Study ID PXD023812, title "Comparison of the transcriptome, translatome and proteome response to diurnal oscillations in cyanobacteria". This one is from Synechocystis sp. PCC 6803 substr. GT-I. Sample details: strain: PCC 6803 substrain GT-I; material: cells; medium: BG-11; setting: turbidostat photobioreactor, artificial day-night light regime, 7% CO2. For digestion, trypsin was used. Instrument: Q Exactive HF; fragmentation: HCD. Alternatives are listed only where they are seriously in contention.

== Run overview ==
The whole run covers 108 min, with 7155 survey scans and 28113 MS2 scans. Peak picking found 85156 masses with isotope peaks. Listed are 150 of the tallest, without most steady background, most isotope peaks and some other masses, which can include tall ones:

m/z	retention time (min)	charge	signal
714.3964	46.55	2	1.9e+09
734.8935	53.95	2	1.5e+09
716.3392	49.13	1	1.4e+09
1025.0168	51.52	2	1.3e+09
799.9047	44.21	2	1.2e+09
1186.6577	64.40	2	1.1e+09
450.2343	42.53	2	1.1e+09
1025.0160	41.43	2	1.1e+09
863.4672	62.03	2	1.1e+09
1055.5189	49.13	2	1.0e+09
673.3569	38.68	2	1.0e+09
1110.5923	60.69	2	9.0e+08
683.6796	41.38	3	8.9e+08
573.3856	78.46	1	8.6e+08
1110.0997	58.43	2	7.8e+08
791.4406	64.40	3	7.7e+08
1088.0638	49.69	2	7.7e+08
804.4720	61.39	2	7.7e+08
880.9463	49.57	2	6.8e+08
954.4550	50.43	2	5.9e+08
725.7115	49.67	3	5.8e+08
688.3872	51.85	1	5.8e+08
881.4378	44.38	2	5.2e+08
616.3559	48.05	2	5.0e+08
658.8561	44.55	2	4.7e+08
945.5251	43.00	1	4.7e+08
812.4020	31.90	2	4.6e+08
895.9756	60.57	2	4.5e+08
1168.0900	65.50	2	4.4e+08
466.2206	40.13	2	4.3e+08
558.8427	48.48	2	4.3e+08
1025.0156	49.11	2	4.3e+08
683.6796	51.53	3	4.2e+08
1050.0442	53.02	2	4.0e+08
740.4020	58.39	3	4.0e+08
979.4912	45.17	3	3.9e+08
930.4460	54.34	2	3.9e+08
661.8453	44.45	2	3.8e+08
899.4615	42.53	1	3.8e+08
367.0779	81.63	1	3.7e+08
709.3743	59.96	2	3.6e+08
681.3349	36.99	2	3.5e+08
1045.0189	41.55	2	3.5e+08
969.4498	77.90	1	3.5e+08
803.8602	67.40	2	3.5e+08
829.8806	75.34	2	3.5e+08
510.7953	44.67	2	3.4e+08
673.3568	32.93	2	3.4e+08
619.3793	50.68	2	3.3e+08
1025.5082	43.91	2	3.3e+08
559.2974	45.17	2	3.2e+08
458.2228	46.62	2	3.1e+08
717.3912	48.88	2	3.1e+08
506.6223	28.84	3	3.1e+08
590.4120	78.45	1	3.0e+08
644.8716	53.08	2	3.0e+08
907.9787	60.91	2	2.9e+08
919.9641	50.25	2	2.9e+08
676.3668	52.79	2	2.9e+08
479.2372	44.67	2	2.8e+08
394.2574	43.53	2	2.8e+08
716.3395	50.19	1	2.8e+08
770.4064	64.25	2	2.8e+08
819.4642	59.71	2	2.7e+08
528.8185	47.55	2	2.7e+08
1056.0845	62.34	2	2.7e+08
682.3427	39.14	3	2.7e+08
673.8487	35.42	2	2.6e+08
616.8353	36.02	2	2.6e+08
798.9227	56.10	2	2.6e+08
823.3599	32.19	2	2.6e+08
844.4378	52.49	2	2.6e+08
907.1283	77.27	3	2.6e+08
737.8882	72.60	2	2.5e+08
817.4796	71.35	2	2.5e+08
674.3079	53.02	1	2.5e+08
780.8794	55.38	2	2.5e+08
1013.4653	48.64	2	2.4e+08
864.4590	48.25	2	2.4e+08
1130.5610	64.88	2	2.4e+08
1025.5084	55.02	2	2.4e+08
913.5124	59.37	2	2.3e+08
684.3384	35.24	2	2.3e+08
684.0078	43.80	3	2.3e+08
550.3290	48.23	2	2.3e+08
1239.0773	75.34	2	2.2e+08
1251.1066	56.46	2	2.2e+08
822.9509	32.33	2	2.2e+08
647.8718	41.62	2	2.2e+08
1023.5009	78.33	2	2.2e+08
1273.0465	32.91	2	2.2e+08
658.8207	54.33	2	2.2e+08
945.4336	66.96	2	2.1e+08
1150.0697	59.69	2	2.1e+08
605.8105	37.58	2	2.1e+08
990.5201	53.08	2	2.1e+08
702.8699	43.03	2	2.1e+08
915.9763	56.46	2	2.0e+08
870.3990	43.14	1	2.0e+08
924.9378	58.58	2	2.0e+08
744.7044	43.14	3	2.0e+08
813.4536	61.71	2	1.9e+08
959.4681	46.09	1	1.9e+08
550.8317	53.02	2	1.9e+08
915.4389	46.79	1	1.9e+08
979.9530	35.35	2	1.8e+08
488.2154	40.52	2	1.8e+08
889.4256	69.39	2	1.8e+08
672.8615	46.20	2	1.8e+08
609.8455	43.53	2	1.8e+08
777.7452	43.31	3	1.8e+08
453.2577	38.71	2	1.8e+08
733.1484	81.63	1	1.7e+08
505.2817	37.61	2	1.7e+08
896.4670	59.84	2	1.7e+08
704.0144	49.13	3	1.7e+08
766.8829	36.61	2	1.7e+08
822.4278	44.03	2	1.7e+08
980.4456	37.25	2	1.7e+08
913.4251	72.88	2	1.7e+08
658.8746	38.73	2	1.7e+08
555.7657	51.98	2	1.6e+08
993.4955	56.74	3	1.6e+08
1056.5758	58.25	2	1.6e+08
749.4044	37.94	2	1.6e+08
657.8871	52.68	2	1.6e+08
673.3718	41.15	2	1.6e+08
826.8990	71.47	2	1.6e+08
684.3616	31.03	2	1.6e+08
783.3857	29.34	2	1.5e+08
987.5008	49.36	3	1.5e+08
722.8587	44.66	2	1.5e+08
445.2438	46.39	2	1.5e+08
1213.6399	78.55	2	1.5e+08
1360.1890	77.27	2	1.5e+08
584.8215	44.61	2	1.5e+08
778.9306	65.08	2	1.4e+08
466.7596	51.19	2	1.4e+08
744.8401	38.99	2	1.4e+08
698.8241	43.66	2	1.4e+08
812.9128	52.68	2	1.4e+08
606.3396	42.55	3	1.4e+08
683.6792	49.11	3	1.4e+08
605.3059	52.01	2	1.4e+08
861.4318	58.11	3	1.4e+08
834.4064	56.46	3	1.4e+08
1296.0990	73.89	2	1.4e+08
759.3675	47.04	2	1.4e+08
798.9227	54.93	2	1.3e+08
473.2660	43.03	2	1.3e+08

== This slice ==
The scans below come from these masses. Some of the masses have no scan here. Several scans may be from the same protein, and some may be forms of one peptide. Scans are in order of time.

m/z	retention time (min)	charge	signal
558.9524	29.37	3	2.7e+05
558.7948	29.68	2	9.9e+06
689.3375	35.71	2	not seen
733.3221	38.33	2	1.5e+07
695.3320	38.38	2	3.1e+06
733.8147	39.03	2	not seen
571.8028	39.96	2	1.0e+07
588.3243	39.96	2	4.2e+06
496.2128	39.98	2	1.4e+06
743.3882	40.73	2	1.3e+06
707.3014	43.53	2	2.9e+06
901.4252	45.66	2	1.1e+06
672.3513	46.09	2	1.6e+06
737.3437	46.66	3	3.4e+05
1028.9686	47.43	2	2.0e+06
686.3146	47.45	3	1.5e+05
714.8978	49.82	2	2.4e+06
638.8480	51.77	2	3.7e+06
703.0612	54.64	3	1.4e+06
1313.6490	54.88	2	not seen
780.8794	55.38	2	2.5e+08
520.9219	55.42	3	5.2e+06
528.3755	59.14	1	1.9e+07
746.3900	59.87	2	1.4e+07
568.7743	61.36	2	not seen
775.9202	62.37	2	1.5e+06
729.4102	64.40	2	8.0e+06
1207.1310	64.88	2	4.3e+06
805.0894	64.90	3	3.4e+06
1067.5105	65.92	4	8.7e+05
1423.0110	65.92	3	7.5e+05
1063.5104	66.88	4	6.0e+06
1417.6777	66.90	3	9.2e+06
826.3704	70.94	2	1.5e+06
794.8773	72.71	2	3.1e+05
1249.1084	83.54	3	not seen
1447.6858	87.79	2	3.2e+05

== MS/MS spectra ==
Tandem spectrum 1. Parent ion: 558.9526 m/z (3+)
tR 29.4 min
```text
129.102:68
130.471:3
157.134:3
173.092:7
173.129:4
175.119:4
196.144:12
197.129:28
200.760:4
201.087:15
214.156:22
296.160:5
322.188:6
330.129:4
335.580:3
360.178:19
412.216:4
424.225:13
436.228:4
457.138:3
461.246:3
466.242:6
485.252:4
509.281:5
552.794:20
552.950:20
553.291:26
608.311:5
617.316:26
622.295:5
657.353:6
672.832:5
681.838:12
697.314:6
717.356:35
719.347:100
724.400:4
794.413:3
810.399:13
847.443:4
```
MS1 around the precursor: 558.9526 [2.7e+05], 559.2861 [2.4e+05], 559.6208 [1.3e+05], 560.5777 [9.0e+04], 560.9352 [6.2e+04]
Top candidate: QIAEESGLKPGEFNR (secure)
Source protein: Slr1218 protein (slr1218, P73461)
Matched peaks: 173.09 is AE-CO internal; 175.12 is y1; 201.09 is AE internal; 214.16 is a2; 296.16 is b3-NH3; 330.13 is AEE internal; 360.18 is y6(2+); 424.23 is y7(2+); 436.23 is y3; 509.28 is y9(2+); 552.79 is y10(2+); 552.95 is parent-H2O(3+); 553.29 is y10(2+) 13C; 608.31 is y11-H2O(2+); 617.32 is y11(2+); 622.30 is y5; 672.83 is y12-H2O(2+); 681.84 is y12(2+); 697.31 is b7-H2O; 717.36 is y13(2+); 719.35 is y6; 810.40 is b8-H2O; 847.44 is y7

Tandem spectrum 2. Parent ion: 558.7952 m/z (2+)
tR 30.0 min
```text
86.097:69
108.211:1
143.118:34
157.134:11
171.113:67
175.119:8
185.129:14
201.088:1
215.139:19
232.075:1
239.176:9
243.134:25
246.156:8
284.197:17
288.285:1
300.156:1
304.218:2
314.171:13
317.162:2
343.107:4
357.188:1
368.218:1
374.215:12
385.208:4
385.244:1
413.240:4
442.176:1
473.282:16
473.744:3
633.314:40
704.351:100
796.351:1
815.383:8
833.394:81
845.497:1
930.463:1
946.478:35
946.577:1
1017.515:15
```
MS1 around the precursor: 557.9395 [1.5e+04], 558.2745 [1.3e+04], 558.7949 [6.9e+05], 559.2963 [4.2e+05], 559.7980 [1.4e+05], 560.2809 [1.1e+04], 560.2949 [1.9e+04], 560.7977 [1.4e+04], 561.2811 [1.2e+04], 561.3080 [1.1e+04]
Top candidate: VALEAC(cam)VQAR (secure)
Source protein: Ribulose bisphosphate carboxylase large chain (cbbL, P54205)
Matched peaks: 86.10 is Imm-L/I; 143.12 is a2; 157.13 is AL-CO internal; 171.11 is b2; 175.12 is y1; 185.13 is AL internal; 201.09 is EA internal; 215.14 is LE-CO internal; 232.08 is AC(cam) internal; 243.13 is LE internal; 246.16 is y2; 284.20 is b3; 314.17 is ALE internal; 317.16 is y5(2+); 357.19 is y3-NH3; 374.22 is y3; 385.21 is ALEA internal; 385.24 is a4; 413.24 is b4; 473.28 is y4; 473.74 is y8(2+); 633.31 is y5; 704.35 is y6; 815.38 is y7-H2O; 833.39 is y7; 946.48 is y8; 1017.52 is y9

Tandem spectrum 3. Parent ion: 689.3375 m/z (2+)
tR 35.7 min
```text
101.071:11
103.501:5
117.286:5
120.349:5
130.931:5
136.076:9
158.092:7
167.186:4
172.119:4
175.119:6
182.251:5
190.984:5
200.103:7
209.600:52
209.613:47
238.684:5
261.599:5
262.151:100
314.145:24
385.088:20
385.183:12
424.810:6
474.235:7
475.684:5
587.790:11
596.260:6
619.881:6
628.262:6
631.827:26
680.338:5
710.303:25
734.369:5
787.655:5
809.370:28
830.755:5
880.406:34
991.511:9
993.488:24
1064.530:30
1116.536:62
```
Top candidate: NAQAIAVNFC(cam)NR (secure)
Source protein: Slr1218 protein (slr1218, P73461)
Matched peaks: 101.07 is Imm-Q; 158.09 is a2; 175.12 is y1; 314.15 is b3; 385.18 is b4; 596.26 is y4; 680.34 is parent-H2O(2+); 710.30 is y5; 809.37 is y6; 880.41 is y7; 993.49 is y8; 1064.53 is y9

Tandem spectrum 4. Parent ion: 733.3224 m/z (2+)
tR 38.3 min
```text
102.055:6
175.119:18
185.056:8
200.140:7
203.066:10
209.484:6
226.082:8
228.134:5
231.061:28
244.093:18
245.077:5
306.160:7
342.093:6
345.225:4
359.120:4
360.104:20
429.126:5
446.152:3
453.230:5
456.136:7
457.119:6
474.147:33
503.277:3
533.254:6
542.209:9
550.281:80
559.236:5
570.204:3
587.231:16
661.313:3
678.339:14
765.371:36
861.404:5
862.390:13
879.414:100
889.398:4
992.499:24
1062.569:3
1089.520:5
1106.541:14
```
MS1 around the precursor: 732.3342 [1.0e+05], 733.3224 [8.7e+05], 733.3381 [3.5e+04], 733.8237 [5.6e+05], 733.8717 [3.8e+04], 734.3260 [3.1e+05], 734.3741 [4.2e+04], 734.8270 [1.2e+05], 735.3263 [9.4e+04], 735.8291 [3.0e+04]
Top candidate: DDENINSQPFMR (secure)
Source protein: Ribulose bisphosphate carboxylase large chain (cbbL, P54205)
Matched peaks: 102.06 is Imm-E; 175.12 is y1; 200.14 is NI-CO internal; 203.07 is a2; 226.08 is EN-H2O internal; 228.13 is NI internal; 231.06 is b2; 244.09 is EN internal; 245.08 is DE internal; 306.16 is y2; 342.09 is b3-H2O; 359.12 is DEN internal; 360.10 is b3; 446.15 is a4; 453.23 is y3; 456.14 is b4-H2O; 457.12 is b4-NH3; 474.15 is b4; 533.25 is y4-NH3; 550.28 is y4; 559.24 is a5; 570.20 is b5-NH3; 587.23 is b5; 661.31 is y5-NH3; 678.34 is y5; 765.37 is y6; 861.40 is y7-H2O; 862.39 is y7-NH3; 879.41 is y7; 992.50 is y8; 1089.52 is y9-NH3; 1106.54 is y9

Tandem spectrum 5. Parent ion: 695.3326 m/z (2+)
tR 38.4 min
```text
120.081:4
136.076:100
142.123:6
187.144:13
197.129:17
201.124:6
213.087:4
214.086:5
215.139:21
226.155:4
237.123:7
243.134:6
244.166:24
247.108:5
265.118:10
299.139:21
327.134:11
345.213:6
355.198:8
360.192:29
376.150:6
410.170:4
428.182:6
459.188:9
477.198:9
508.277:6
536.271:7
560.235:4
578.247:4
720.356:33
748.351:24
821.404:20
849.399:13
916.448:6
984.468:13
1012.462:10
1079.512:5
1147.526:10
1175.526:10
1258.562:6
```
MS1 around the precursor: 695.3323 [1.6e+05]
Top candidate: LTYYT(fo)PDYTPK (favoured); or LTYYTPDYT(fo)PK (outside chance)
Too few site-determining ions to place the modification firmly.
Source protein: Ribulose bisphosphate carboxylase large chain (cbbL, P54205)
Matched peaks for the first candidate: 136.08 is Imm-Y; 187.14 is a2; 197.13 is b2-H2O; 213.09 is PD internal; 215.14 is b2; 226.16 is y2-H2O; 237.12 is TY-CO internal; 244.17 is y2; 247.11 is TY-H2O internal; 265.12 is TY internal; 299.14 is YY-CO internal; 327.13 is YY internal; 345.21 is y3; 360.19 is b3-H2O; 376.15 is PDY internal; 410.17 is TYY-H2O internal; 428.18 is TYY internal; 477.20 is PDYT internal; 508.28 is y4; 720.36 is y6; 849.40 is y7; 1012.46 is y8; 1175.53 is y9; 1258.56 is y10-H2O

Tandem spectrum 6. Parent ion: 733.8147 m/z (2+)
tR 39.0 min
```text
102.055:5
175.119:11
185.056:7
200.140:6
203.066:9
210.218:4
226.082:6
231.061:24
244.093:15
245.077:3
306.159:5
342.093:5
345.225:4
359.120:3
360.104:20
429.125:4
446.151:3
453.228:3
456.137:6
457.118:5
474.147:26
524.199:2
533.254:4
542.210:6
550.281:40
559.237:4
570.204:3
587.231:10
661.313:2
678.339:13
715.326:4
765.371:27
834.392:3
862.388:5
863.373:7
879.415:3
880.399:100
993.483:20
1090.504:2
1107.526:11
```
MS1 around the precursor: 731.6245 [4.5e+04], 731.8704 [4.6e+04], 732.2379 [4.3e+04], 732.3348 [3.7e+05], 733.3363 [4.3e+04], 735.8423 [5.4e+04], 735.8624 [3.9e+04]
Against scan 4, this peptide measures about 0.98 Da heavier. Shared peaks include that scan's b4, b5, y1, y2, y3, y4, y5 and y6. Shifted by that mass: scan 4's y7 to 880.40, y8 to 993.48, y9 to 1107.53.
Top candidate: DDENIN(deam)SQPFMR (secure)
Source protein: Ribulose bisphosphate carboxylase large chain (cbbL, P54205)
Matched peaks: 102.06 is Imm-E; 175.12 is y1; 203.07 is a2; 226.08 is EN-H2O internal; 231.06 is b2; 244.09 is EN internal; 245.08 is DE internal; 306.16 is y2; 342.09 is b3-H2O; 359.12 is DEN internal; 360.10 is b3; 446.15 is a4; 453.23 is y3; 456.14 is b4-H2O; 457.12 is b4-NH3; 474.15 is b4; 533.25 is y4-NH3; 550.28 is y4; 559.24 is a5; 570.20 is b5-NH3; 587.23 is b5; 661.31 is y5-NH3; 678.34 is y5; 765.37 is y6; 862.39 is y7-H2O; 863.37 is y7-NH3; 880.40 is y7; 993.48 is y8; 1090.50 is y9-NH3; 1107.53 is y9

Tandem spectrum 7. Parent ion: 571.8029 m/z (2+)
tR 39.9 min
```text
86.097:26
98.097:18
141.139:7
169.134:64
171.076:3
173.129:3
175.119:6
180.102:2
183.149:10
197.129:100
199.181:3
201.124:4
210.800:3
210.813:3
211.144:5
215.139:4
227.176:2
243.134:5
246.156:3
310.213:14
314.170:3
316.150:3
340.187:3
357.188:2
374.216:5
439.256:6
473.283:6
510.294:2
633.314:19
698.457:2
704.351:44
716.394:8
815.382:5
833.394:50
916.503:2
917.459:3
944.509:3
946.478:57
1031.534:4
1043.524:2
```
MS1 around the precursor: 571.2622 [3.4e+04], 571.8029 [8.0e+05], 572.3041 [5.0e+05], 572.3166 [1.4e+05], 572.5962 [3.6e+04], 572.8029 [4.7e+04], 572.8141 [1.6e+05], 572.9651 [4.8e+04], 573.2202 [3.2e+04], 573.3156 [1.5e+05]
Against scan 2, the neutral mass is about 26.02 Da heavier. Recurring here: that scan's y1, y2, y3, y4, y5, y6, y7 and y8. Shifted by that mass: scan 2's b2 to 197.13, b3 to 310.21, b4 to 439.26.
Top candidate: (+26)-VALEAC(cam)VQAR (favoured)
Source protein: Ribulose bisphosphate carboxylase large chain (cbbL, P54205), if the peptide is right
Matched peaks: 86.10 is Imm-L/I; 98.10 is a1; 169.13 is a2; 175.12 is y1; 197.13 is b2; 215.14 is LE-CO internal; 243.13 is LE internal; 246.16 is y2; 310.21 is b3; 314.17 is ALE internal; 357.19 is y3-NH3; 374.22 is y3; 439.26 is b4; 473.28 is y4; 510.29 is b5; 633.31 is y5; 704.35 is y6; 815.38 is y7-H2O; 833.39 is y7; 946.48 is y8

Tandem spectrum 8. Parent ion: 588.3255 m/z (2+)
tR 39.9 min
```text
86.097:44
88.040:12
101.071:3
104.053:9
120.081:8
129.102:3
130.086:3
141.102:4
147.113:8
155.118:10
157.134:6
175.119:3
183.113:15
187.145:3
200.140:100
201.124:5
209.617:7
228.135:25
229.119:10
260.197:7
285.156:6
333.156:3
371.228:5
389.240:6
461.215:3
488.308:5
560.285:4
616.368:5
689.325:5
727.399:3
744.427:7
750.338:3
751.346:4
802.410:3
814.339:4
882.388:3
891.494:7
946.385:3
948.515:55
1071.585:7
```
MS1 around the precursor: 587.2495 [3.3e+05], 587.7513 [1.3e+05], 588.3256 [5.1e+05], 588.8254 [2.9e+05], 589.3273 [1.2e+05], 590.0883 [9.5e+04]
Top candidate: NIGFQQVEIK (secure)
Source protein: Extracellular solute-binding protein (slr1740, P73732)
Matched peaks: 86.10 is Imm-L/I; 101.07 is Imm-Q; 120.08 is Imm-F; 129.10 is y1-H2O; 130.09 is y1-NH3; 147.11 is y1; 200.14 is a2; 201.12 is VE-CO internal; 228.14 is b2; 229.12 is VE internal; 260.20 is y2; 285.16 is b3; 333.16 is GFQ internal; 371.23 is y3-H2O; 389.24 is y3; 461.22 is GFQQ internal; 488.31 is y4; 560.29 is b5; 616.37 is y5; 727.40 is y6-NH3; 744.43 is y6; 891.49 is y7; 948.52 is y8

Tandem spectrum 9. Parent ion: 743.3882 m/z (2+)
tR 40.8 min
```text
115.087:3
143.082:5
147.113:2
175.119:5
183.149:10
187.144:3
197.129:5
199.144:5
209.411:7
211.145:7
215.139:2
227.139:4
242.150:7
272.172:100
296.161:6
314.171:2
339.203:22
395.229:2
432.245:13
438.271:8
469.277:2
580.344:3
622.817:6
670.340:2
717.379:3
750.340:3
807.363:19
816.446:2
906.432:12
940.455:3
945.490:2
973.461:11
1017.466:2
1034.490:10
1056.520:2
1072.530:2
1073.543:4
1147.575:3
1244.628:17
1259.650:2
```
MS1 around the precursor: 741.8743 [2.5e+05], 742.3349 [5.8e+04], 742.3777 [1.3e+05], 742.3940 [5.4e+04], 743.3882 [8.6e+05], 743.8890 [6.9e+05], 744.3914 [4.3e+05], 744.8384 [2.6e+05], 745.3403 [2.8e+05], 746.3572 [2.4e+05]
Top candidate: AAVPLQVGAEYDPR (secure)
Source protein: UvrABC system protein B (uvrB, Q55170)
Matched peaks: 115.09 is a2; 143.08 is b2; 175.12 is y1; 183.15 is PL-CO internal; 197.13 is VP internal; 211.15 is PL internal; 242.15 is b3; 272.17 is y2; 339.20 is b4; 438.27 is VPLQ internal; 580.34 is b6; 622.82 is y11(2+); 750.34 is y6; 807.36 is y7; 906.43 is y8; 1017.47 is y9-NH3; 1034.49 is y9; 1147.58 is y10; 1244.63 is y11

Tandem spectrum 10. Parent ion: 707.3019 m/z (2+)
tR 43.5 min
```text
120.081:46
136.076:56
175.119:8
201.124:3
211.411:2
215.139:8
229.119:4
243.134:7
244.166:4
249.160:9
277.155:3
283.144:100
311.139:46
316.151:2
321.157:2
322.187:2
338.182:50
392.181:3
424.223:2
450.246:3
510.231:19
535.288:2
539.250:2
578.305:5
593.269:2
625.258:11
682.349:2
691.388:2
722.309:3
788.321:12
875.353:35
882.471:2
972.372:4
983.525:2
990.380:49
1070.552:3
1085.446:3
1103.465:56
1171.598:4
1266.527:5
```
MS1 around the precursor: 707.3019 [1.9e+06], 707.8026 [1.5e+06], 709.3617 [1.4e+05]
Top candidate: FYLDSYDGDYR (secure)
Source protein: Slr1362 protein (slr1362, P73535)
Matched peaks: 120.08 is Imm-F; 136.08 is Imm-Y; 175.12 is y1; 201.12 is LD-CO internal; 229.12 is LD internal; 249.16 is YL-CO internal; 277.16 is YL internal; 283.14 is a2; 311.14 is b2; 316.15 is LDS internal; 321.16 is y2-NH3; 338.18 is y2; 392.18 is YLD internal; 424.22 is b3; 510.23 is y4; 539.25 is b4; 625.26 is y5; 788.32 is y6; 875.35 is y7; 972.37 is y8-H2O; 990.38 is y8; 1085.45 is y9-H2O; 1103.47 is y9; 1266.53 is y10

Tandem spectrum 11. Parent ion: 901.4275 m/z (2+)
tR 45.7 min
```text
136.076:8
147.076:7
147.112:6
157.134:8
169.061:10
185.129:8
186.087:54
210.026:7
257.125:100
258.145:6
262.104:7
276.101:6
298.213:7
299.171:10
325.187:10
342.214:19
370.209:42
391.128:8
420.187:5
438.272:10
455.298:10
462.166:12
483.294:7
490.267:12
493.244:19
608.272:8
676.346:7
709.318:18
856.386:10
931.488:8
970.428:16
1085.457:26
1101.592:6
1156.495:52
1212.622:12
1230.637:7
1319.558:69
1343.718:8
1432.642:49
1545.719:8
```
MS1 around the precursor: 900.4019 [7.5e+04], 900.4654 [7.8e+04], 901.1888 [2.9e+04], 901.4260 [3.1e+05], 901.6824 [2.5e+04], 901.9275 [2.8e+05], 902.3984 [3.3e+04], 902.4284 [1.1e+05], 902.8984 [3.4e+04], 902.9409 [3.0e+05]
Top candidate: GQAILYADNFTDSMQK (secure)
Source protein: UvrABC system protein B (uvrB, Q55170)
Matched peaks: 136.08 is Imm-Y; 147.11 is y1; 157.13 is AI-CO internal; 169.06 is b2-NH3; 185.13 is AI internal; 186.09 is b2; 257.13 is b3; 258.15 is y2-NH3; 298.21 is AIL internal; 342.21 is a4; 370.21 is b4; 455.30 is a5; 462.17 is DSMQ internal; 483.29 is b5; 493.24 is y4; 608.27 is y5; 709.32 is y6; 856.39 is y7; 970.43 is y8; 1085.46 is y9; 1156.50 is y10; 1319.56 is y11; 1432.64 is y12; 1545.72 is y13

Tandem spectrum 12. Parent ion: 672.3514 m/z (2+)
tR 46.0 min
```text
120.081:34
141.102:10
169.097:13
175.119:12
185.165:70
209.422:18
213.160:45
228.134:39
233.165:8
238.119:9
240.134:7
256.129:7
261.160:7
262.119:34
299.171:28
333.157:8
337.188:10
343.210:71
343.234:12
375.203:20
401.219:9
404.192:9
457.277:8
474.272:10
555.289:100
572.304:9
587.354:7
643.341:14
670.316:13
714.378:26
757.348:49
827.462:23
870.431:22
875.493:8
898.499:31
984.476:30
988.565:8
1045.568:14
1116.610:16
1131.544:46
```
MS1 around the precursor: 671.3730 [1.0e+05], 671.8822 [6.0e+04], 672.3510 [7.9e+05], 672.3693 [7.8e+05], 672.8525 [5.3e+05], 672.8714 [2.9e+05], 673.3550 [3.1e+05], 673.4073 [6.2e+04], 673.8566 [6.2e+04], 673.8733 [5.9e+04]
Top candidate: VIFNLSDPDPAR (secure)
Source protein: Extracellular solute-binding protein (slr1740, P73732)
Matched peaks: 120.08 is Imm-F; 141.10 is PA-CO internal; 169.10 is PA internal; 175.12 is y1; 185.17 is a2; 213.16 is b2; 228.13 is NL internal; 233.17 is IF-CO internal; 261.16 is IF internal; 262.12 is FN internal; 343.21 is y3; 375.20 is IFN internal; 474.27 is b4; 555.29 is y5; 587.35 is b5; 670.32 is y6; 757.35 is y7; 870.43 is y8; 984.48 is y9; 1131.54 is y10

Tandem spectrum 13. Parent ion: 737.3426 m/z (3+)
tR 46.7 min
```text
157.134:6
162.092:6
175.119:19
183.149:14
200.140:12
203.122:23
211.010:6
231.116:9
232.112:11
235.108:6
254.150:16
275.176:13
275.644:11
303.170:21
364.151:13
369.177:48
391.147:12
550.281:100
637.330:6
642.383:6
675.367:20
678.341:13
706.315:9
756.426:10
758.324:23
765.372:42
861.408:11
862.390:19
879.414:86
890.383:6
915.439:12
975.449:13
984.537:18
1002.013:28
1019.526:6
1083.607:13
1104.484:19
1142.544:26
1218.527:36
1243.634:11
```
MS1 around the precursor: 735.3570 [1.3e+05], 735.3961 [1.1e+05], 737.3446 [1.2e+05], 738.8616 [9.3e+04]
Against scan 4, the neutral mass is about 744.38 Da heavier. The peaks in common include scan 4's y1, y4, y5, y6 and y7. Shifted by that mass: scan 4's b2 to 975.45 (b9 here), b3 to 1104.48 (b10 here), b4 to 1218.53 (b11 here).
Top candidate: (+26)-GGLDFTKDDENINSQPFMR (probable)
Source protein: Ribulose bisphosphate carboxylase large chain (cbbL, P54205)
Matched peaks: 175.12 is y1; 254.15 is b3; 275.64 is y4(2+); 364.15 is DFT internal; 369.18 is b4; 550.28 is y4; 678.34 is y5; 765.37 is y6; 861.41 is y7-H2O; 862.39 is y7-NH3; 879.41 is y7; 975.45 is b9; 1104.48 is b10; 1218.53 is b11

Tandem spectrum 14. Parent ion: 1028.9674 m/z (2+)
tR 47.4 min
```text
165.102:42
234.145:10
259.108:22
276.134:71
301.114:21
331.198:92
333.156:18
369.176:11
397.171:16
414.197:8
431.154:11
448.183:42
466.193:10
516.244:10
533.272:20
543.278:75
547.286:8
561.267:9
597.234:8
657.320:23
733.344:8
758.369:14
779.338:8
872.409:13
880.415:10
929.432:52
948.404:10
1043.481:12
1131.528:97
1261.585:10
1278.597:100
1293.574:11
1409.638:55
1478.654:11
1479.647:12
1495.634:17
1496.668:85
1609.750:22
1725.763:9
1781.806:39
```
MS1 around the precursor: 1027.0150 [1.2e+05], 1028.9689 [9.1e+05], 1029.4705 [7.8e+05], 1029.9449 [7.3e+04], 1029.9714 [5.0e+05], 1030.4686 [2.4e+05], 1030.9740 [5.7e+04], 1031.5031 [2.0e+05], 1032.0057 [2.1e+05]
Top candidate: FQGDLSMFTTGNTNPDPSK (secure)
Source protein: Extracellular solute-binding protein (slr1740, P73732)
Matched peaks: 234.15 is y2; 259.11 is b2-NH3; 276.13 is b2; 301.11 is QGD internal; 331.20 is y3; 333.16 is b3; 397.17 is PDPS internal; 414.20 is QGDL internal; 431.15 is b4-NH3; 448.18 is b4; 533.27 is a5; 543.28 is y5; 561.27 is b5; 657.32 is y6; 758.37 is y7; 779.34 is b7; 872.41 is y8; 929.43 is y9; 1131.53 is y11; 1278.60 is y12; 1409.64 is y13; 1478.65 is y14-H2O; 1479.65 is y14-NH3; 1496.67 is y14; 1609.75 is y15; 1781.81 is y17

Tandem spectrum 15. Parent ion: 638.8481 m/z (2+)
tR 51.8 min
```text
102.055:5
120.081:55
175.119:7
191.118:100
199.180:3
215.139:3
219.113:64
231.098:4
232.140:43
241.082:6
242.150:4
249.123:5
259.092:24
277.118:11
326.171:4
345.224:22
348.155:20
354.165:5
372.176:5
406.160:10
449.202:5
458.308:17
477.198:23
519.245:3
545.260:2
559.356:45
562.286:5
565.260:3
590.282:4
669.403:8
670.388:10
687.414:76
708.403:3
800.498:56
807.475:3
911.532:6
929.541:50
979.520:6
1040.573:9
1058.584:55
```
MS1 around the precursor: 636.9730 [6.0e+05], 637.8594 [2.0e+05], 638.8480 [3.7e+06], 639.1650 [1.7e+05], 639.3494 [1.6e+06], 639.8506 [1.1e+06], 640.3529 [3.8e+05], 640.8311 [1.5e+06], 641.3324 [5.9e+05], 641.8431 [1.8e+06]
Top candidate: AFEEIQTLIGR (secure)
Source protein: Slr1218 protein (slr1218, P73461)
Matched peaks: 102.06 is Imm-E; 120.08 is Imm-F; 175.12 is y1; 191.12 is a2; 215.14 is TL internal; 219.11 is b2; 231.10 is EE-CO internal; 232.14 is y2; 241.08 is EE-H2O internal; 242.15 is IQ internal; 249.12 is FE-CO internal; 259.09 is EE internal; 277.12 is FE internal; 345.22 is y3; 348.16 is b3; 354.17 is EEI-H2O internal; 372.18 is EEI internal; 406.16 is FEE internal; 449.20 is a4; 458.31 is y4; 477.20 is b4; 519.25 is FEEI internal; 559.36 is y5; 562.29 is a5; 590.28 is b5; 669.40 is y6-H2O; 670.39 is y6-NH3; 687.41 is y6; 800.50 is y7; 911.53 is y8-H2O; 929.54 is y8; 1040.57 is y9-H2O; 1058.58 is y9

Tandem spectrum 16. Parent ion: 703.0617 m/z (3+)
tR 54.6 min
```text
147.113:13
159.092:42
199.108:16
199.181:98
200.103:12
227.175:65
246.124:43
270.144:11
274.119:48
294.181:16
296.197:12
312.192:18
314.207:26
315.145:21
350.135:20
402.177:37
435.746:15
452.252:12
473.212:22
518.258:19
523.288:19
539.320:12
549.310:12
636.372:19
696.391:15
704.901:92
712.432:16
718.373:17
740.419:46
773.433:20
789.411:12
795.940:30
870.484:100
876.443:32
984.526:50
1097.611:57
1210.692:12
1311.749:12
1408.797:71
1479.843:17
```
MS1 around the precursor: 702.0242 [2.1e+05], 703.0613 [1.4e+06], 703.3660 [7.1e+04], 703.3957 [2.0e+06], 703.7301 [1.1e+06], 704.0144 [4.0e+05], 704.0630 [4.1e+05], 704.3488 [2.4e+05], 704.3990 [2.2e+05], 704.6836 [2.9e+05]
Top candidate: ILSWQAPTILNPHLATGFK (secure)
Source protein: Extracellular solute-binding protein (slr1740, P73732)
Matched peaks: 147.11 is y1; 159.09 is Imm-W; 199.11 is PT internal; 199.18 is a2; 200.10 is QA internal; 227.18 is b2; 246.12 is SW-CO internal; 270.14 is APT internal; 274.12 is SW internal; 294.18 is y2; 296.20 is b3-H2O; 312.19 is PTI internal; 314.21 is b3; 315.15 is WQ internal; 402.18 is SWQ internal; 435.75 is y8(2+); 452.25 is y4; 473.21 is SWQA internal; 523.29 is y5; 539.32 is PTILN internal; 549.31 is y10(2+); 636.37 is y6; 696.39 is y13-NH3(2+); 704.90 is y13(2+); 740.42 is y14(2+); 773.43 is y7; 795.94 is y15-NH3(2+); 870.48 is y8; 984.53 is y9; 1097.61 is y10; 1210.69 is y11; 1311.75 is y12; 1408.80 is y13; 1479.84 is y14
Probable co-eluting peptide: GEYLSGSQLDALSATVAEGNK, charge 3, m/z 704.01; its peaks: 350.14 is b3; 518.26 is y5; 718.37 is y7; 789.41 is y8; 876.44 is y9

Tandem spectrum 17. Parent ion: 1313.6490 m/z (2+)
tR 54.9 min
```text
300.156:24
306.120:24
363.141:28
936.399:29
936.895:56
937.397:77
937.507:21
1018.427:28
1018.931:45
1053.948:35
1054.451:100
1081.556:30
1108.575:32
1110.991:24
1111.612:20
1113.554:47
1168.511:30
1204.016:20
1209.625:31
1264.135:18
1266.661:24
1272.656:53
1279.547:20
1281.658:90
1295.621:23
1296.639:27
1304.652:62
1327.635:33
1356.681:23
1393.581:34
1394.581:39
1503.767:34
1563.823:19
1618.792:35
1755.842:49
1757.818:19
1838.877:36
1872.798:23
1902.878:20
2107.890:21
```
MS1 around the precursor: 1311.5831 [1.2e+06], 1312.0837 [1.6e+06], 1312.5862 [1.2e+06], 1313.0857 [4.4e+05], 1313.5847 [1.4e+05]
Top candidate: EIGTPIIM(ox)HDFFTGGFTANTTLAR (probable)
Source protein: Ribulose bisphosphate carboxylase large chain (cbbL, P54205)
Matched peaks: 300.16 is b3; 1081.56 is y20-CH4SO(2+); 1108.58 is y11; 1113.55 is y20(2+); 1209.63 is y12; 1281.66 is parent-CH4SO(2+); 1304.65 is parent-H2O(2+); 1356.68 is y13; 1503.77 is y14; 1618.79 is y15; 1755.84 is y16; 1838.88 is y17-CH4SO; 1902.88 is y17

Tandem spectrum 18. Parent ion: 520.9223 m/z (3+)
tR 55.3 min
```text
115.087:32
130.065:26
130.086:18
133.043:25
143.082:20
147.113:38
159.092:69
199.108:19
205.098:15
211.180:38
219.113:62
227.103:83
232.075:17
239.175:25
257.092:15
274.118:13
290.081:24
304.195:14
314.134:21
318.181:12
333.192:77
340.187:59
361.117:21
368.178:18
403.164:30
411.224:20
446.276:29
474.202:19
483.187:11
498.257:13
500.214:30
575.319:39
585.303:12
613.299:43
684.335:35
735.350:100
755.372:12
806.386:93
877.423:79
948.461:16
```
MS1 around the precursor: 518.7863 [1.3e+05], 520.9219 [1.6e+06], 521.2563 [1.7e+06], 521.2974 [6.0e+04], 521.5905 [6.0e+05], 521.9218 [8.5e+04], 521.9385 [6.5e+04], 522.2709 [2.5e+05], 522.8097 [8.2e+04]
Top candidate: WSPELAAAC(cam)ELWK (secure)
Source protein: Ribulose bisphosphate carboxylase large chain (cbbL, P54205)
Matched peaks: 115.09 is AA-CO internal; 130.09 is y1-NH3; 133.04 is Imm-C(cam); 143.08 is AA internal; 147.11 is y1; 159.09 is Imm-W; 199.11 is PE-CO internal; 227.10 is PE internal; 232.08 is AC(cam) internal; 274.12 is b2; 290.08 is C(cam)E internal; 314.13 is SPE internal; 333.19 is y2; 340.19 is PEL internal; 361.12 is AC(cam)E internal; 368.18 is y5(2+); 403.16 is C(cam)EL internal; 411.22 is PELA internal; 446.28 is y3; 474.20 is AC(cam)EL internal; 500.21 is b4; 575.32 is y4; 585.30 is a5; 613.30 is b5; 684.34 is b6; 735.35 is y5; 755.37 is b7; 806.39 is y6; 877.42 is y7; 948.46 is y8

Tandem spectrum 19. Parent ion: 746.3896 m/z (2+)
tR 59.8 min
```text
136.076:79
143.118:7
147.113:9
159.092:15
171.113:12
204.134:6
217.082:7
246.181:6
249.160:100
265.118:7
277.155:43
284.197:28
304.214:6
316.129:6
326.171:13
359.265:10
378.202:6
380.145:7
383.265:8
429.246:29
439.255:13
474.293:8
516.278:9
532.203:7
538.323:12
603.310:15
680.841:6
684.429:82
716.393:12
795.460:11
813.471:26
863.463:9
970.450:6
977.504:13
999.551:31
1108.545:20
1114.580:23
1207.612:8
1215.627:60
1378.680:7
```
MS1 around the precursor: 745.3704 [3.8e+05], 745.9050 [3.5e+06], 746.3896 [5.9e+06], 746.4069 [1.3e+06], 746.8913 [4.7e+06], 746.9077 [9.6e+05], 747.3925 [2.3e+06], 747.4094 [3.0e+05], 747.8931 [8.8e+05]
Top candidate: IYTDWEPLDLVK (secure)
Source protein: 1-deoxy-D-xylulose 5-phosphate reductoisomerase (dxr, Q55663)
Matched peaks: 136.08 is Imm-Y; 147.11 is y1; 159.09 is Imm-W; 217.08 is TD internal; 246.18 is y2; 249.16 is a2; 265.12 is YT internal; 277.16 is b2; 316.13 is WE internal; 326.17 is PLD internal; 359.27 is y3; 378.20 is b3; 380.15 is YTD internal; 439.26 is PLDL internal; 474.29 is y4; 532.20 is TDWE internal; 538.32 is PLDLV internal; 680.84 is y11-H2O(2+); 684.43 is y6; 795.46 is y7-H2O; 813.47 is y7; 999.55 is y8; 1114.58 is y9; 1215.63 is y10; 1378.68 is y11
Probable co-eluting peptide: GLLVMNFLSSPGAGK, charge 2, m/z 745.91; its peaks: 171.11 is b2; 204.13 is y2; 284.20 is b3; 383.27 is b4; 429.25 is y5; 516.28 is y6; 603.31 is y7; 716.39 is y8; 863.46 is y9; 977.50 is y10; 1108.55 is y11; 1207.61 is y12

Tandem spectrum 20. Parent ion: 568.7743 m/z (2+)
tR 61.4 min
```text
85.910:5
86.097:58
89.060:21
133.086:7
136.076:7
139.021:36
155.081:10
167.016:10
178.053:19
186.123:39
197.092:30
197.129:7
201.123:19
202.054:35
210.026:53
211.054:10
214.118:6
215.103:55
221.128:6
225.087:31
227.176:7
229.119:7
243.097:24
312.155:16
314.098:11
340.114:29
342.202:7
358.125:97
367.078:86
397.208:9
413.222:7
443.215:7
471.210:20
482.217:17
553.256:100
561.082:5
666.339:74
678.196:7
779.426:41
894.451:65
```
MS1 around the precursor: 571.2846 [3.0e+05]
Top candidate: (+26)-DTDLLAC(cam)FR (probable)
Source protein: Ribulose bisphosphate carboxylase large chain (cbbL, P54205)
Matched peaks: 86.10 is Imm-L/I; 201.12 is DL-CO internal; 215.10 is a2; 225.09 is b2-H2O; 227.18 is LL internal; 229.12 is DL internal; 243.10 is b2; 340.11 is b3-H2O; 342.20 is DLL internal; 358.13 is b3; 443.22 is a4; 471.21 is b4; 482.22 is y3; 553.26 is y4; 666.34 is y5; 779.43 is y6; 894.45 is y7

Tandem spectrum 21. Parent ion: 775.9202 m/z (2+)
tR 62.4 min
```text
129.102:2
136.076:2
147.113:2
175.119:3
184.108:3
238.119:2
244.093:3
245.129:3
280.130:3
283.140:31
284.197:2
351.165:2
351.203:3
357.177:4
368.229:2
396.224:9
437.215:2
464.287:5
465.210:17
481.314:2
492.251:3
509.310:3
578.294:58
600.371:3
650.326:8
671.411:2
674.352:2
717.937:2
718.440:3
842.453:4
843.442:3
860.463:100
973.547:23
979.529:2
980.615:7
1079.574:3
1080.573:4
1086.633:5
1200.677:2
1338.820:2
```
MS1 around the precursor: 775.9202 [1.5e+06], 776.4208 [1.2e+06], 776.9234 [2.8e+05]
Top candidate: (pyro)-QAPANLLPIGTGPYR (secure)
Source protein: Extracellular solute-binding protein (slr1740, P73732)
Matched peaks: 136.08 is Imm-Y; 175.12 is y1; 280.13 is b3; 283.14 is PAN internal; 351.17 is b4; 396.22 is PANL internal; 437.22 is a5; 465.21 is b5; 509.31 is PANLL internal; 578.29 is b6; 650.33 is y6; 674.35 is b7-NH3; 842.45 is y8-H2O; 843.44 is y8-NH3; 860.46 is y8; 973.55 is y9; 1086.63 is y10; 1200.68 is y11

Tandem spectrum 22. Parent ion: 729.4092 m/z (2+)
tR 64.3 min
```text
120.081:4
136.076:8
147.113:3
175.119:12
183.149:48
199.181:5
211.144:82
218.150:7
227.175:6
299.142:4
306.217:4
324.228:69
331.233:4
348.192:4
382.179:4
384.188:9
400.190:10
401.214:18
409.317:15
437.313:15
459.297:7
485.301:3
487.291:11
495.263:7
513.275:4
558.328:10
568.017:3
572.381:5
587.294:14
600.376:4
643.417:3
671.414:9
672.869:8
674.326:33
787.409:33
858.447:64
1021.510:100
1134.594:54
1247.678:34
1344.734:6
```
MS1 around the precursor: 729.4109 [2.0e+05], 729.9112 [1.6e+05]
Top candidate: LPLLYALSWPER (secure)
Source protein: 1-deoxy-D-xylulose 5-phosphate reductoisomerase (dxr, Q55663)
Matched peaks: 136.08 is Imm-Y; 175.12 is y1; 183.15 is a2; 199.18 is LL-CO internal; 211.14 is b2; 227.18 is LL internal; 306.22 is b3-H2O; 324.23 is b3; 348.19 is LYA internal; 384.19 is y3-NH3; 401.21 is y3; 409.32 is a4; 437.31 is b4; 487.29 is PLLY internal; 558.33 is PLLYA internal; 572.38 is a5; 587.29 is y4; 600.38 is b5; 643.42 is a6; 671.41 is b6; 672.87 is y11(2+); 674.33 is y5; 787.41 is y6; 858.45 is y7; 1021.51 is y8; 1134.59 is y9; 1247.68 is y10; 1344.73 is y11

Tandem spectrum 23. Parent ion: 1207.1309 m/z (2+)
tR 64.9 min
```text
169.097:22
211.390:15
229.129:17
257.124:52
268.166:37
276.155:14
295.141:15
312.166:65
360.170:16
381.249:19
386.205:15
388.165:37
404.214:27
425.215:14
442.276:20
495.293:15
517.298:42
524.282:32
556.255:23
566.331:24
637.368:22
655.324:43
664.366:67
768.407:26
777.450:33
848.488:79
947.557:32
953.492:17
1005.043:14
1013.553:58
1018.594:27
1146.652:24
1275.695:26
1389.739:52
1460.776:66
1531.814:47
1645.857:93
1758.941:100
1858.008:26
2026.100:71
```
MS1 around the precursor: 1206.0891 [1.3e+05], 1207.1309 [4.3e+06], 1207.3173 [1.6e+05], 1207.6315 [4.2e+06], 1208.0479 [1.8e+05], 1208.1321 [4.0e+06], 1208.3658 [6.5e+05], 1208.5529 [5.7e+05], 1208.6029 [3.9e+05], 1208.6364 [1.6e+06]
Top candidate: AGGAMPAVLNAANEQAVALFLQEK (secure)
Source protein: 1-deoxy-D-xylulose 5-phosphate reductoisomerase (dxr, Q55663)
Matched peaks: 169.10 is PA internal; 229.13 is a4; 257.12 is b4; 268.17 is PAV internal; 276.16 is y2; 360.17 is a5; 381.25 is PAVL internal; 386.21 is y3-H2O; 388.17 is b5; 404.21 is y3; 495.29 is PAVLN internal; 517.30 is y4; 556.26 is b7; 566.33 is PAVLNA internal; 655.32 is b8; 664.37 is y5; 768.41 is b9; 777.45 is y6; 848.49 is y7; 947.56 is y8; 953.49 is b11; 1005.04 is y19-NH3(2+); 1013.55 is y19(2+); 1018.59 is y9; 1146.65 is y10; 1275.70 is y11; 1389.74 is y12; 1460.78 is y13; 1531.81 is y14; 1645.86 is y15; 1758.94 is y16; 1858.01 is y17; 2026.10 is y19

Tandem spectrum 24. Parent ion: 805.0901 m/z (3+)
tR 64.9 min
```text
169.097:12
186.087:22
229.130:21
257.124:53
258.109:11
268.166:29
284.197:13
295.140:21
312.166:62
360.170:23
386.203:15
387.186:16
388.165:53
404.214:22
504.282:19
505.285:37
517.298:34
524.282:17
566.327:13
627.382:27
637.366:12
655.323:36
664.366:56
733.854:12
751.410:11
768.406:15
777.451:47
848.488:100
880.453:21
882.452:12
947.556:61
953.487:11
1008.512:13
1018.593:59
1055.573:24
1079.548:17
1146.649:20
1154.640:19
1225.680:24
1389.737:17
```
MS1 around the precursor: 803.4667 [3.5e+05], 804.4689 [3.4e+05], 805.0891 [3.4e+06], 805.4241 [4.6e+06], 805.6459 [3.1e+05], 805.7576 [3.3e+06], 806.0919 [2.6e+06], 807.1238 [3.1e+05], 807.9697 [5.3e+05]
The same neutral mass as scan 23, at another charge and at about the same time. Recurring here: scan 23's y4, y5, y6, y7, y8, y9, y10 and y12.
Top candidate: AGGAMPAVLNAANEQAVALFLQEK (secure)
Source protein: 1-deoxy-D-xylulose 5-phosphate reductoisomerase (dxr, Q55663)
Matched peaks: 169.10 is PA internal; 186.09 is b3; 229.13 is a4; 257.12 is b4; 258.11 is EQ internal; 268.17 is PAV internal; 360.17 is a5; 386.20 is y3-H2O; 387.19 is y3-NH3; 388.17 is b5; 404.21 is y3; 517.30 is y4; 566.33 is PAVLNA internal; 655.32 is b8; 664.37 is y5; 768.41 is b9; 777.45 is y6; 848.49 is y7; 882.45 is b10; 947.56 is y8; 953.49 is b11; 1018.59 is y9; 1146.65 is y10; 1389.74 is y12
Probable co-eluting peptide: LGIVAVDEAIPLELR, charge 2, m/z 804.47; its peaks: 284.20 is b3; 627.38 is y5; 1055.57 is y9; 1154.64 is y10; 1225.68 is y11

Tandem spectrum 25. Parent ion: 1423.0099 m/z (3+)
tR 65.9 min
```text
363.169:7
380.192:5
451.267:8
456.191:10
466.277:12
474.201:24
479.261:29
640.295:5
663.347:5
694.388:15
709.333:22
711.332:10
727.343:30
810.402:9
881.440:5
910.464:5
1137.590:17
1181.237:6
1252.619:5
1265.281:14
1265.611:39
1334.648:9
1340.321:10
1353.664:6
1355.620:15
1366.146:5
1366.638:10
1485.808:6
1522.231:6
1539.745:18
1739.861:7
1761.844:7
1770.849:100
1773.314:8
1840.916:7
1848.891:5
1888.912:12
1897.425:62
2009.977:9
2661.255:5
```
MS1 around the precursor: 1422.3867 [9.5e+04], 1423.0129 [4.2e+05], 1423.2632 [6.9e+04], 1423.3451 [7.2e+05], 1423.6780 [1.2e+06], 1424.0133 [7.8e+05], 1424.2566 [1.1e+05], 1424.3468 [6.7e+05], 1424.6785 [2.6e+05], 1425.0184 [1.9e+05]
Top candidate: M(ox)TPQPGVPAEEAAAAVAAESSTGTWTTVWTDNLTDLDRYK (probable)
Source protein: Ribulose bisphosphate carboxylase large chain (cbbL, P54205)
Matched peaks: 380.19 is PQPG internal; 456.19 is b4-H2O; 466.28 is y3; 474.20 is b4; 479.26 is PQPGV internal; 663.35 is b7-CH4SO; 694.39 is y5; 709.33 is b7-H2O; 727.34 is b7; 910.46 is y7; 1137.59 is y9; 1252.62 is y10; 1340.32 is y38(3+); 1353.66 is y11; 1366.15 is y24(2+); 1366.64 is b14; 1522.23 is y28(2+); 1539.75 is y12; 1739.86 is y14; 1761.84 is y33-H2O(2+); 1770.85 is y33(2+); 1840.92 is y15; 1848.89 is y35(2+); 1888.91 is y36-NH3(2+); 1897.43 is y36(2+); 2009.98 is y38(2+)

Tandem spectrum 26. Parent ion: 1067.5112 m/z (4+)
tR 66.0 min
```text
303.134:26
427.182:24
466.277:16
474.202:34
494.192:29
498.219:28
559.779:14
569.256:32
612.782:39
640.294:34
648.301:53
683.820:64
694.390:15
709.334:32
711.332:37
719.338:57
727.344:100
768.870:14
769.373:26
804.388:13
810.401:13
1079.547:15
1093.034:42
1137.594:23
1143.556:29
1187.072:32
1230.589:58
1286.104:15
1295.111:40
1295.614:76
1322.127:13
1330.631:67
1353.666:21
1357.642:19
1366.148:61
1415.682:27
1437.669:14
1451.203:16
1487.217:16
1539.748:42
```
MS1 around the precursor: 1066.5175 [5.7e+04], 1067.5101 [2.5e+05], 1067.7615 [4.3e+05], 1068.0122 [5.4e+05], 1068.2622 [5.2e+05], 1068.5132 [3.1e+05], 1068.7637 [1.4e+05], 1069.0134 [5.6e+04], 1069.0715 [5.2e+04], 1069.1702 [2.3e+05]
Same neutral mass as scan 25, at another charge and at about the same time. Shared peaks include that scan's b4, b7, y3, y5, y9, y11, y12 and y24(2+).
Top candidate: M(ox)TPQPGVPAEEAAAAVAAESSTGTWTTVWTDNLTDLDRYK (probable)
Source protein: Ribulose bisphosphate carboxylase large chain (cbbL, P54205)
Matched peaks: 427.18 is PAEE internal; 466.28 is y3; 474.20 is b4; 498.22 is PAEEA internal; 569.26 is PAEEAA internal; 694.39 is y5; 709.33 is b7-H2O; 727.34 is b7; 1093.03 is y18(2+); 1137.59 is y9; 1143.56 is y19(2+); 1187.07 is y20(2+); 1230.59 is y21(2+); 1286.10 is y22-H2O(2+); 1295.11 is y22(2+); 1295.61 is y22(2+) 13C; 1322.13 is y23-NH3(2+); 1330.63 is y23(2+); 1353.67 is y11; 1357.64 is y24-NH3(2+); 1366.15 is y24(2+); 1415.68 is y25(2+); 1437.67 is b15; 1451.20 is y26(2+); 1539.75 is y12

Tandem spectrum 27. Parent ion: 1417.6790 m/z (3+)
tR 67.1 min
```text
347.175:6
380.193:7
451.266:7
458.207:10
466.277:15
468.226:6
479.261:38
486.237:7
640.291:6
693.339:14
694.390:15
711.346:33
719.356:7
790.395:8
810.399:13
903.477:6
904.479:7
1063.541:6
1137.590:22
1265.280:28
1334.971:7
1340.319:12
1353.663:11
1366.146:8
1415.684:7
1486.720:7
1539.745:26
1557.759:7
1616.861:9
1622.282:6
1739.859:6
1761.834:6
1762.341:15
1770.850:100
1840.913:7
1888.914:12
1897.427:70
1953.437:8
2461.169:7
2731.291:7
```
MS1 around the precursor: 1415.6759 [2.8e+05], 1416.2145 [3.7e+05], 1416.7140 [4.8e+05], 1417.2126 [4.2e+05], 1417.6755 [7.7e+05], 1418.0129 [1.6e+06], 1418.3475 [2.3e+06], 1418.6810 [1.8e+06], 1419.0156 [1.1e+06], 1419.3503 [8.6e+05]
Against scan 25, the neutral mass is about 15.99 Da lighter. Recurring here: that scan's y11, y12, y14, y15, y24(2+), y33(2+), y36(2+) and y38(3+). Shifted by that mass: that scan's b4 to 458.21, b7 to 711.35.
Top candidate: MTPQPGVPAEEAAAAVAAESSTGTWTTVWTDNLTDLDRYK (probable)
Source protein: Ribulose bisphosphate carboxylase large chain (cbbL, P54205)
Matched peaks: 380.19 is PQPG internal; 458.21 is b4; 466.28 is y3; 479.26 is PQPGV internal; 693.34 is b7-H2O; 694.39 is y5; 711.35 is b7; 790.40 is b8-H2O; 1137.59 is y9; 1340.32 is y38(3+); 1353.66 is y11; 1366.15 is y24(2+); 1415.68 is y25(2+); 1486.72 is y27(2+); 1539.75 is y12; 1557.76 is y29(2+); 1622.28 is y30(2+); 1739.86 is y14; 1761.83 is y33-H2O(2+); 1762.34 is y33-NH3(2+); 1770.85 is y33(2+); 1840.91 is y15; 1888.91 is y36-NH3(2+); 1897.43 is y36(2+); 2731.29 is y24

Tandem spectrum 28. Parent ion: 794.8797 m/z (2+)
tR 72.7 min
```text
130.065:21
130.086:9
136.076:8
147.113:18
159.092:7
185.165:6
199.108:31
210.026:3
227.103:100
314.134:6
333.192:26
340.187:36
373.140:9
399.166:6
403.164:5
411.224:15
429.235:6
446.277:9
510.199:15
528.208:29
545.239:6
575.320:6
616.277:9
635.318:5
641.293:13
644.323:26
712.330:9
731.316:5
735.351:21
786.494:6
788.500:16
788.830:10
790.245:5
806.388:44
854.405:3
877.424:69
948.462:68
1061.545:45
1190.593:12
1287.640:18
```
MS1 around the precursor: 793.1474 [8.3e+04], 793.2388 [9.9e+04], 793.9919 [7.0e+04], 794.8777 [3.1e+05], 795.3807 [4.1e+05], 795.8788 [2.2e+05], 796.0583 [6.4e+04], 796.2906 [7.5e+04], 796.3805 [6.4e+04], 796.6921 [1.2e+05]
Compared with scan 18, this peptide measures about 28.00 Da heavier. Recurring here: that scan's y1, y2, y3, y4, y5, y6, y7 and y8. Shifted by that mass: scan 18's b4 to 528.21, b5 to 641.29, b6 to 712.33.
Top candidate: (fo)-WSPELAAAC(cam)ELWK (favoured); or WS(fo)PELAAAC(cam)ELWK (outside chance)
Too few site-determining ions to place the modification firmly.
Source protein: Ribulose bisphosphate carboxylase large chain (cbbL, P54205)
Matched peaks for the first candidate: 130.09 is y1-NH3; 147.11 is y1; 159.09 is Imm-W; 199.11 is PE-CO internal; 227.10 is PE internal; 314.13 is SPE internal; 333.19 is y2; 340.19 is PEL internal; 399.17 is b3; 403.16 is C(cam)EL internal; 411.22 is PELA internal; 446.28 is y3; 510.20 is b4-H2O; 528.21 is b4; 575.32 is y4; 635.32 is y11-H2O(2+); 641.29 is b5; 644.32 is y11(2+); 712.33 is b6; 735.35 is y5; 806.39 is y6; 854.41 is b8; 877.42 is y7; 948.46 is y8; 1061.55 is y9; 1190.59 is y10; 1287.64 is y11

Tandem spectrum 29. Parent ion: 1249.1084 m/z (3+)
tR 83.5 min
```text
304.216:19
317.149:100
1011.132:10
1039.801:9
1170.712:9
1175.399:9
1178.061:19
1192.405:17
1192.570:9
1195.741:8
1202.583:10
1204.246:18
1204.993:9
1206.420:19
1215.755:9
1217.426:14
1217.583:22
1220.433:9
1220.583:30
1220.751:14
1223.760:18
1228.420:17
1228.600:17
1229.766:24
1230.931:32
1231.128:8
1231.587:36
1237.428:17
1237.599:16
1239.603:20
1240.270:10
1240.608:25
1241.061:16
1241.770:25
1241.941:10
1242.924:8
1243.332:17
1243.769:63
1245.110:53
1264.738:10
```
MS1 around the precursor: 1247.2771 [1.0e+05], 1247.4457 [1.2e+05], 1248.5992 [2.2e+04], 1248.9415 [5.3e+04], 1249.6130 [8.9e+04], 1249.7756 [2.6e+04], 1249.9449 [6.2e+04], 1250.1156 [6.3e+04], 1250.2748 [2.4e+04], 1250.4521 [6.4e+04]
Top candidate: unidentified

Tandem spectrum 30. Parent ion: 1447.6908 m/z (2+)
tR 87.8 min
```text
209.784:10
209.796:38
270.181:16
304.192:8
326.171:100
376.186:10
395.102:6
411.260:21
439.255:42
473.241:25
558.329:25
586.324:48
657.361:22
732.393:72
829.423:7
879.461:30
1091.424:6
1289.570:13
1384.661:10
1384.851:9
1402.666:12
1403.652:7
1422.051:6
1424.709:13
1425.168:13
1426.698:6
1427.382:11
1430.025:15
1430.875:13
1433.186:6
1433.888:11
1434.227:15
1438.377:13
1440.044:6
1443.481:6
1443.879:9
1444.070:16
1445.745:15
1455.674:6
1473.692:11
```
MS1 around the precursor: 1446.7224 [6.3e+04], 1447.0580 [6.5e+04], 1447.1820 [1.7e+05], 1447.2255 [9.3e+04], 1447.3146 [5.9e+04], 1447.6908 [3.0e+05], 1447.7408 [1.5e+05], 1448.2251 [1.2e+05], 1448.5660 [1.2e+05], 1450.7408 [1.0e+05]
Top candidate: GVLISC(cam)QAEDDTLAGTYGYFPLDLFAG with an M+1 precursor (probable)
Source protein: Slr1362 protein (slr1362, P73535)
Matched peaks: 270.18 is b3; 326.17 is PLD internal; 376.19 is DLF internal; 439.26 is PLDL internal; 473.24 is FPLD internal; 586.32 is PLDLF internal; 657.36 is PLDLFA internal; 732.39 is y7; 829.42 is b8; 879.46 is y8; 1289.57 is b12; 1455.67 is b14-H2O; 1473.69 is b14

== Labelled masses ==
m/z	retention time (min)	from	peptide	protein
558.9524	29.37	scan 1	QIAEESGLKPGEFNR	Slr1218 protein (P73461)
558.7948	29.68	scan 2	VALEAC(cam)VQAR	cbbL
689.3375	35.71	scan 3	NAQAIAVNFC(cam)NR	Slr1218 protein (P73461)
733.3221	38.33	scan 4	DDENINSQPFMR	cbbL
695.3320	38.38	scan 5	LTYYT(fo)PDYTPK (site uncertain)	cbbL
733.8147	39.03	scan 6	DDENIN(deam)SQPFMR	cbbL
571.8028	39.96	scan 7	(+26)-VALEAC(cam)VQAR (uncertain)	cbbL, if the peptide is right
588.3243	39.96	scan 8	NIGFQQVEIK	Extracellular solute-binding protein (P73732)
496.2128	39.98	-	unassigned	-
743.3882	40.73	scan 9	AAVPLQVGAEYDPR	uvrB
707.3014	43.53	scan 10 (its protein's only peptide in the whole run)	FYLDSYDGDYR	Slr1362 protein (P73535) (rests on one peptide)
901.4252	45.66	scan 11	GQAILYADNFTDSMQK	uvrB
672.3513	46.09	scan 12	VIFNLSDPDPAR	Extracellular solute-binding protein (P73732)
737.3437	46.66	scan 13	(+26)-GGLDFTKDDENINSQPFMR	cbbL
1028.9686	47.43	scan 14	FQGDLSMFTTGNTNPDPSK	Extracellular solute-binding protein (P73732)
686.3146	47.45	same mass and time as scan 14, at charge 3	FQGDLSMFTTGNTNPDPSK	Extracellular solute-binding protein (P73732)
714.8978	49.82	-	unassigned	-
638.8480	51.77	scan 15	AFEEIQTLIGR	Slr1218 protein (P73461)
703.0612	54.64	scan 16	ILSWQAPTILNPHLATGFK	Extracellular solute-binding protein (P73732)
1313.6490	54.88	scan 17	EIGTPIIM(ox)HDFFTGGFTANTTLAR	cbbL
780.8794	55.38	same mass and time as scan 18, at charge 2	WSPELAAAC(cam)ELWK	cbbL
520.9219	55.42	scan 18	WSPELAAAC(cam)ELWK	cbbL
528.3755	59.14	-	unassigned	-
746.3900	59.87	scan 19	IYTDWEPLDLVK	dxr
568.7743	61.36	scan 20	(+26)-DTDLLAC(cam)FR	cbbL
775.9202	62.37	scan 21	(pyro)-QAPANLLPIGTGPYR	Extracellular solute-binding protein (P73732)
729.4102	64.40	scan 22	LPLLYALSWPER	dxr
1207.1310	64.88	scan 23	AGGAMPAVLNAANEQAVALFLQEK	dxr
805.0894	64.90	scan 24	AGGAMPAVLNAANEQAVALFLQEK	dxr
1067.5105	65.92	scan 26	M(ox)TPQPGVPAEEAAAAVAAESSTGTWTTVWTDNLTDLDRYK	cbbL
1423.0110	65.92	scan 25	M(ox)TPQPGVPAEEAAAAVAAESSTGTWTTVWTDNLTDLDRYK	cbbL
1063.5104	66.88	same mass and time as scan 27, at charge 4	MTPQPGVPAEEAAAAVAAESSTGTWTTVWTDNLTDLDRYK	cbbL
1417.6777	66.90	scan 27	MTPQPGVPAEEAAAAVAAESSTGTWTTVWTDNLTDLDRYK	cbbL
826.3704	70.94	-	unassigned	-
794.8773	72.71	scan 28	(fo)-WSPELAAAC(cam)ELWK (site uncertain)	cbbL
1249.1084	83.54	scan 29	unassigned	-
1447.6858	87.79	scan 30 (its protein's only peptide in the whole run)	GVLISC(cam)QAEDDTLAGTYGYFPLDLFAG with an M+1 precursor	Slr1362 protein (P73535) (rests on one peptide)

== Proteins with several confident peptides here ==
- Scans 1, 3 and 15: 3 peptides of Slr1218 protein (slr1218, P73461). These scans cover residues 77-87, 106-117 and 120-134 of its 158 residues.
- Scans 2, 4, 5, 6, 13, 17, 18, 20, 25, 26, 27 and 28: 8 peptides of Ribulose bisphosphate carboxylase large chain (cbbL, P54205). These scans cover residues 17-76, 190-208, 254-277, 417-426 and 446-458 of its 470 residues. Scan 7 may belong here too.
- Scans 8, 12, 14, 16 and 21: 5 peptides of Extracellular solute-binding protein (slr1740, P73732). These scans cover residues 49-67, 204-218, 241-250, 303-314 and 462-480 of its 582 residues.
- Scans 9 and 11: 2 peptides of UvrABC system protein B (uvrB, Q55170). These scans cover residues 158-171 and 548-563 of its 669 residues.
- Scans 10 and 30: 2 peptides of Slr1362 protein (slr1362, P73535). These scans cover residues 96-133 of its 133 residues.
- Scans 19, 22, 23 and 24: 3 peptides of 1-deoxy-D-xylulose 5-phosphate reductoisomerase (dxr, Q55663). These scans cover residues 270-293 and 319-342 of its 394 residues.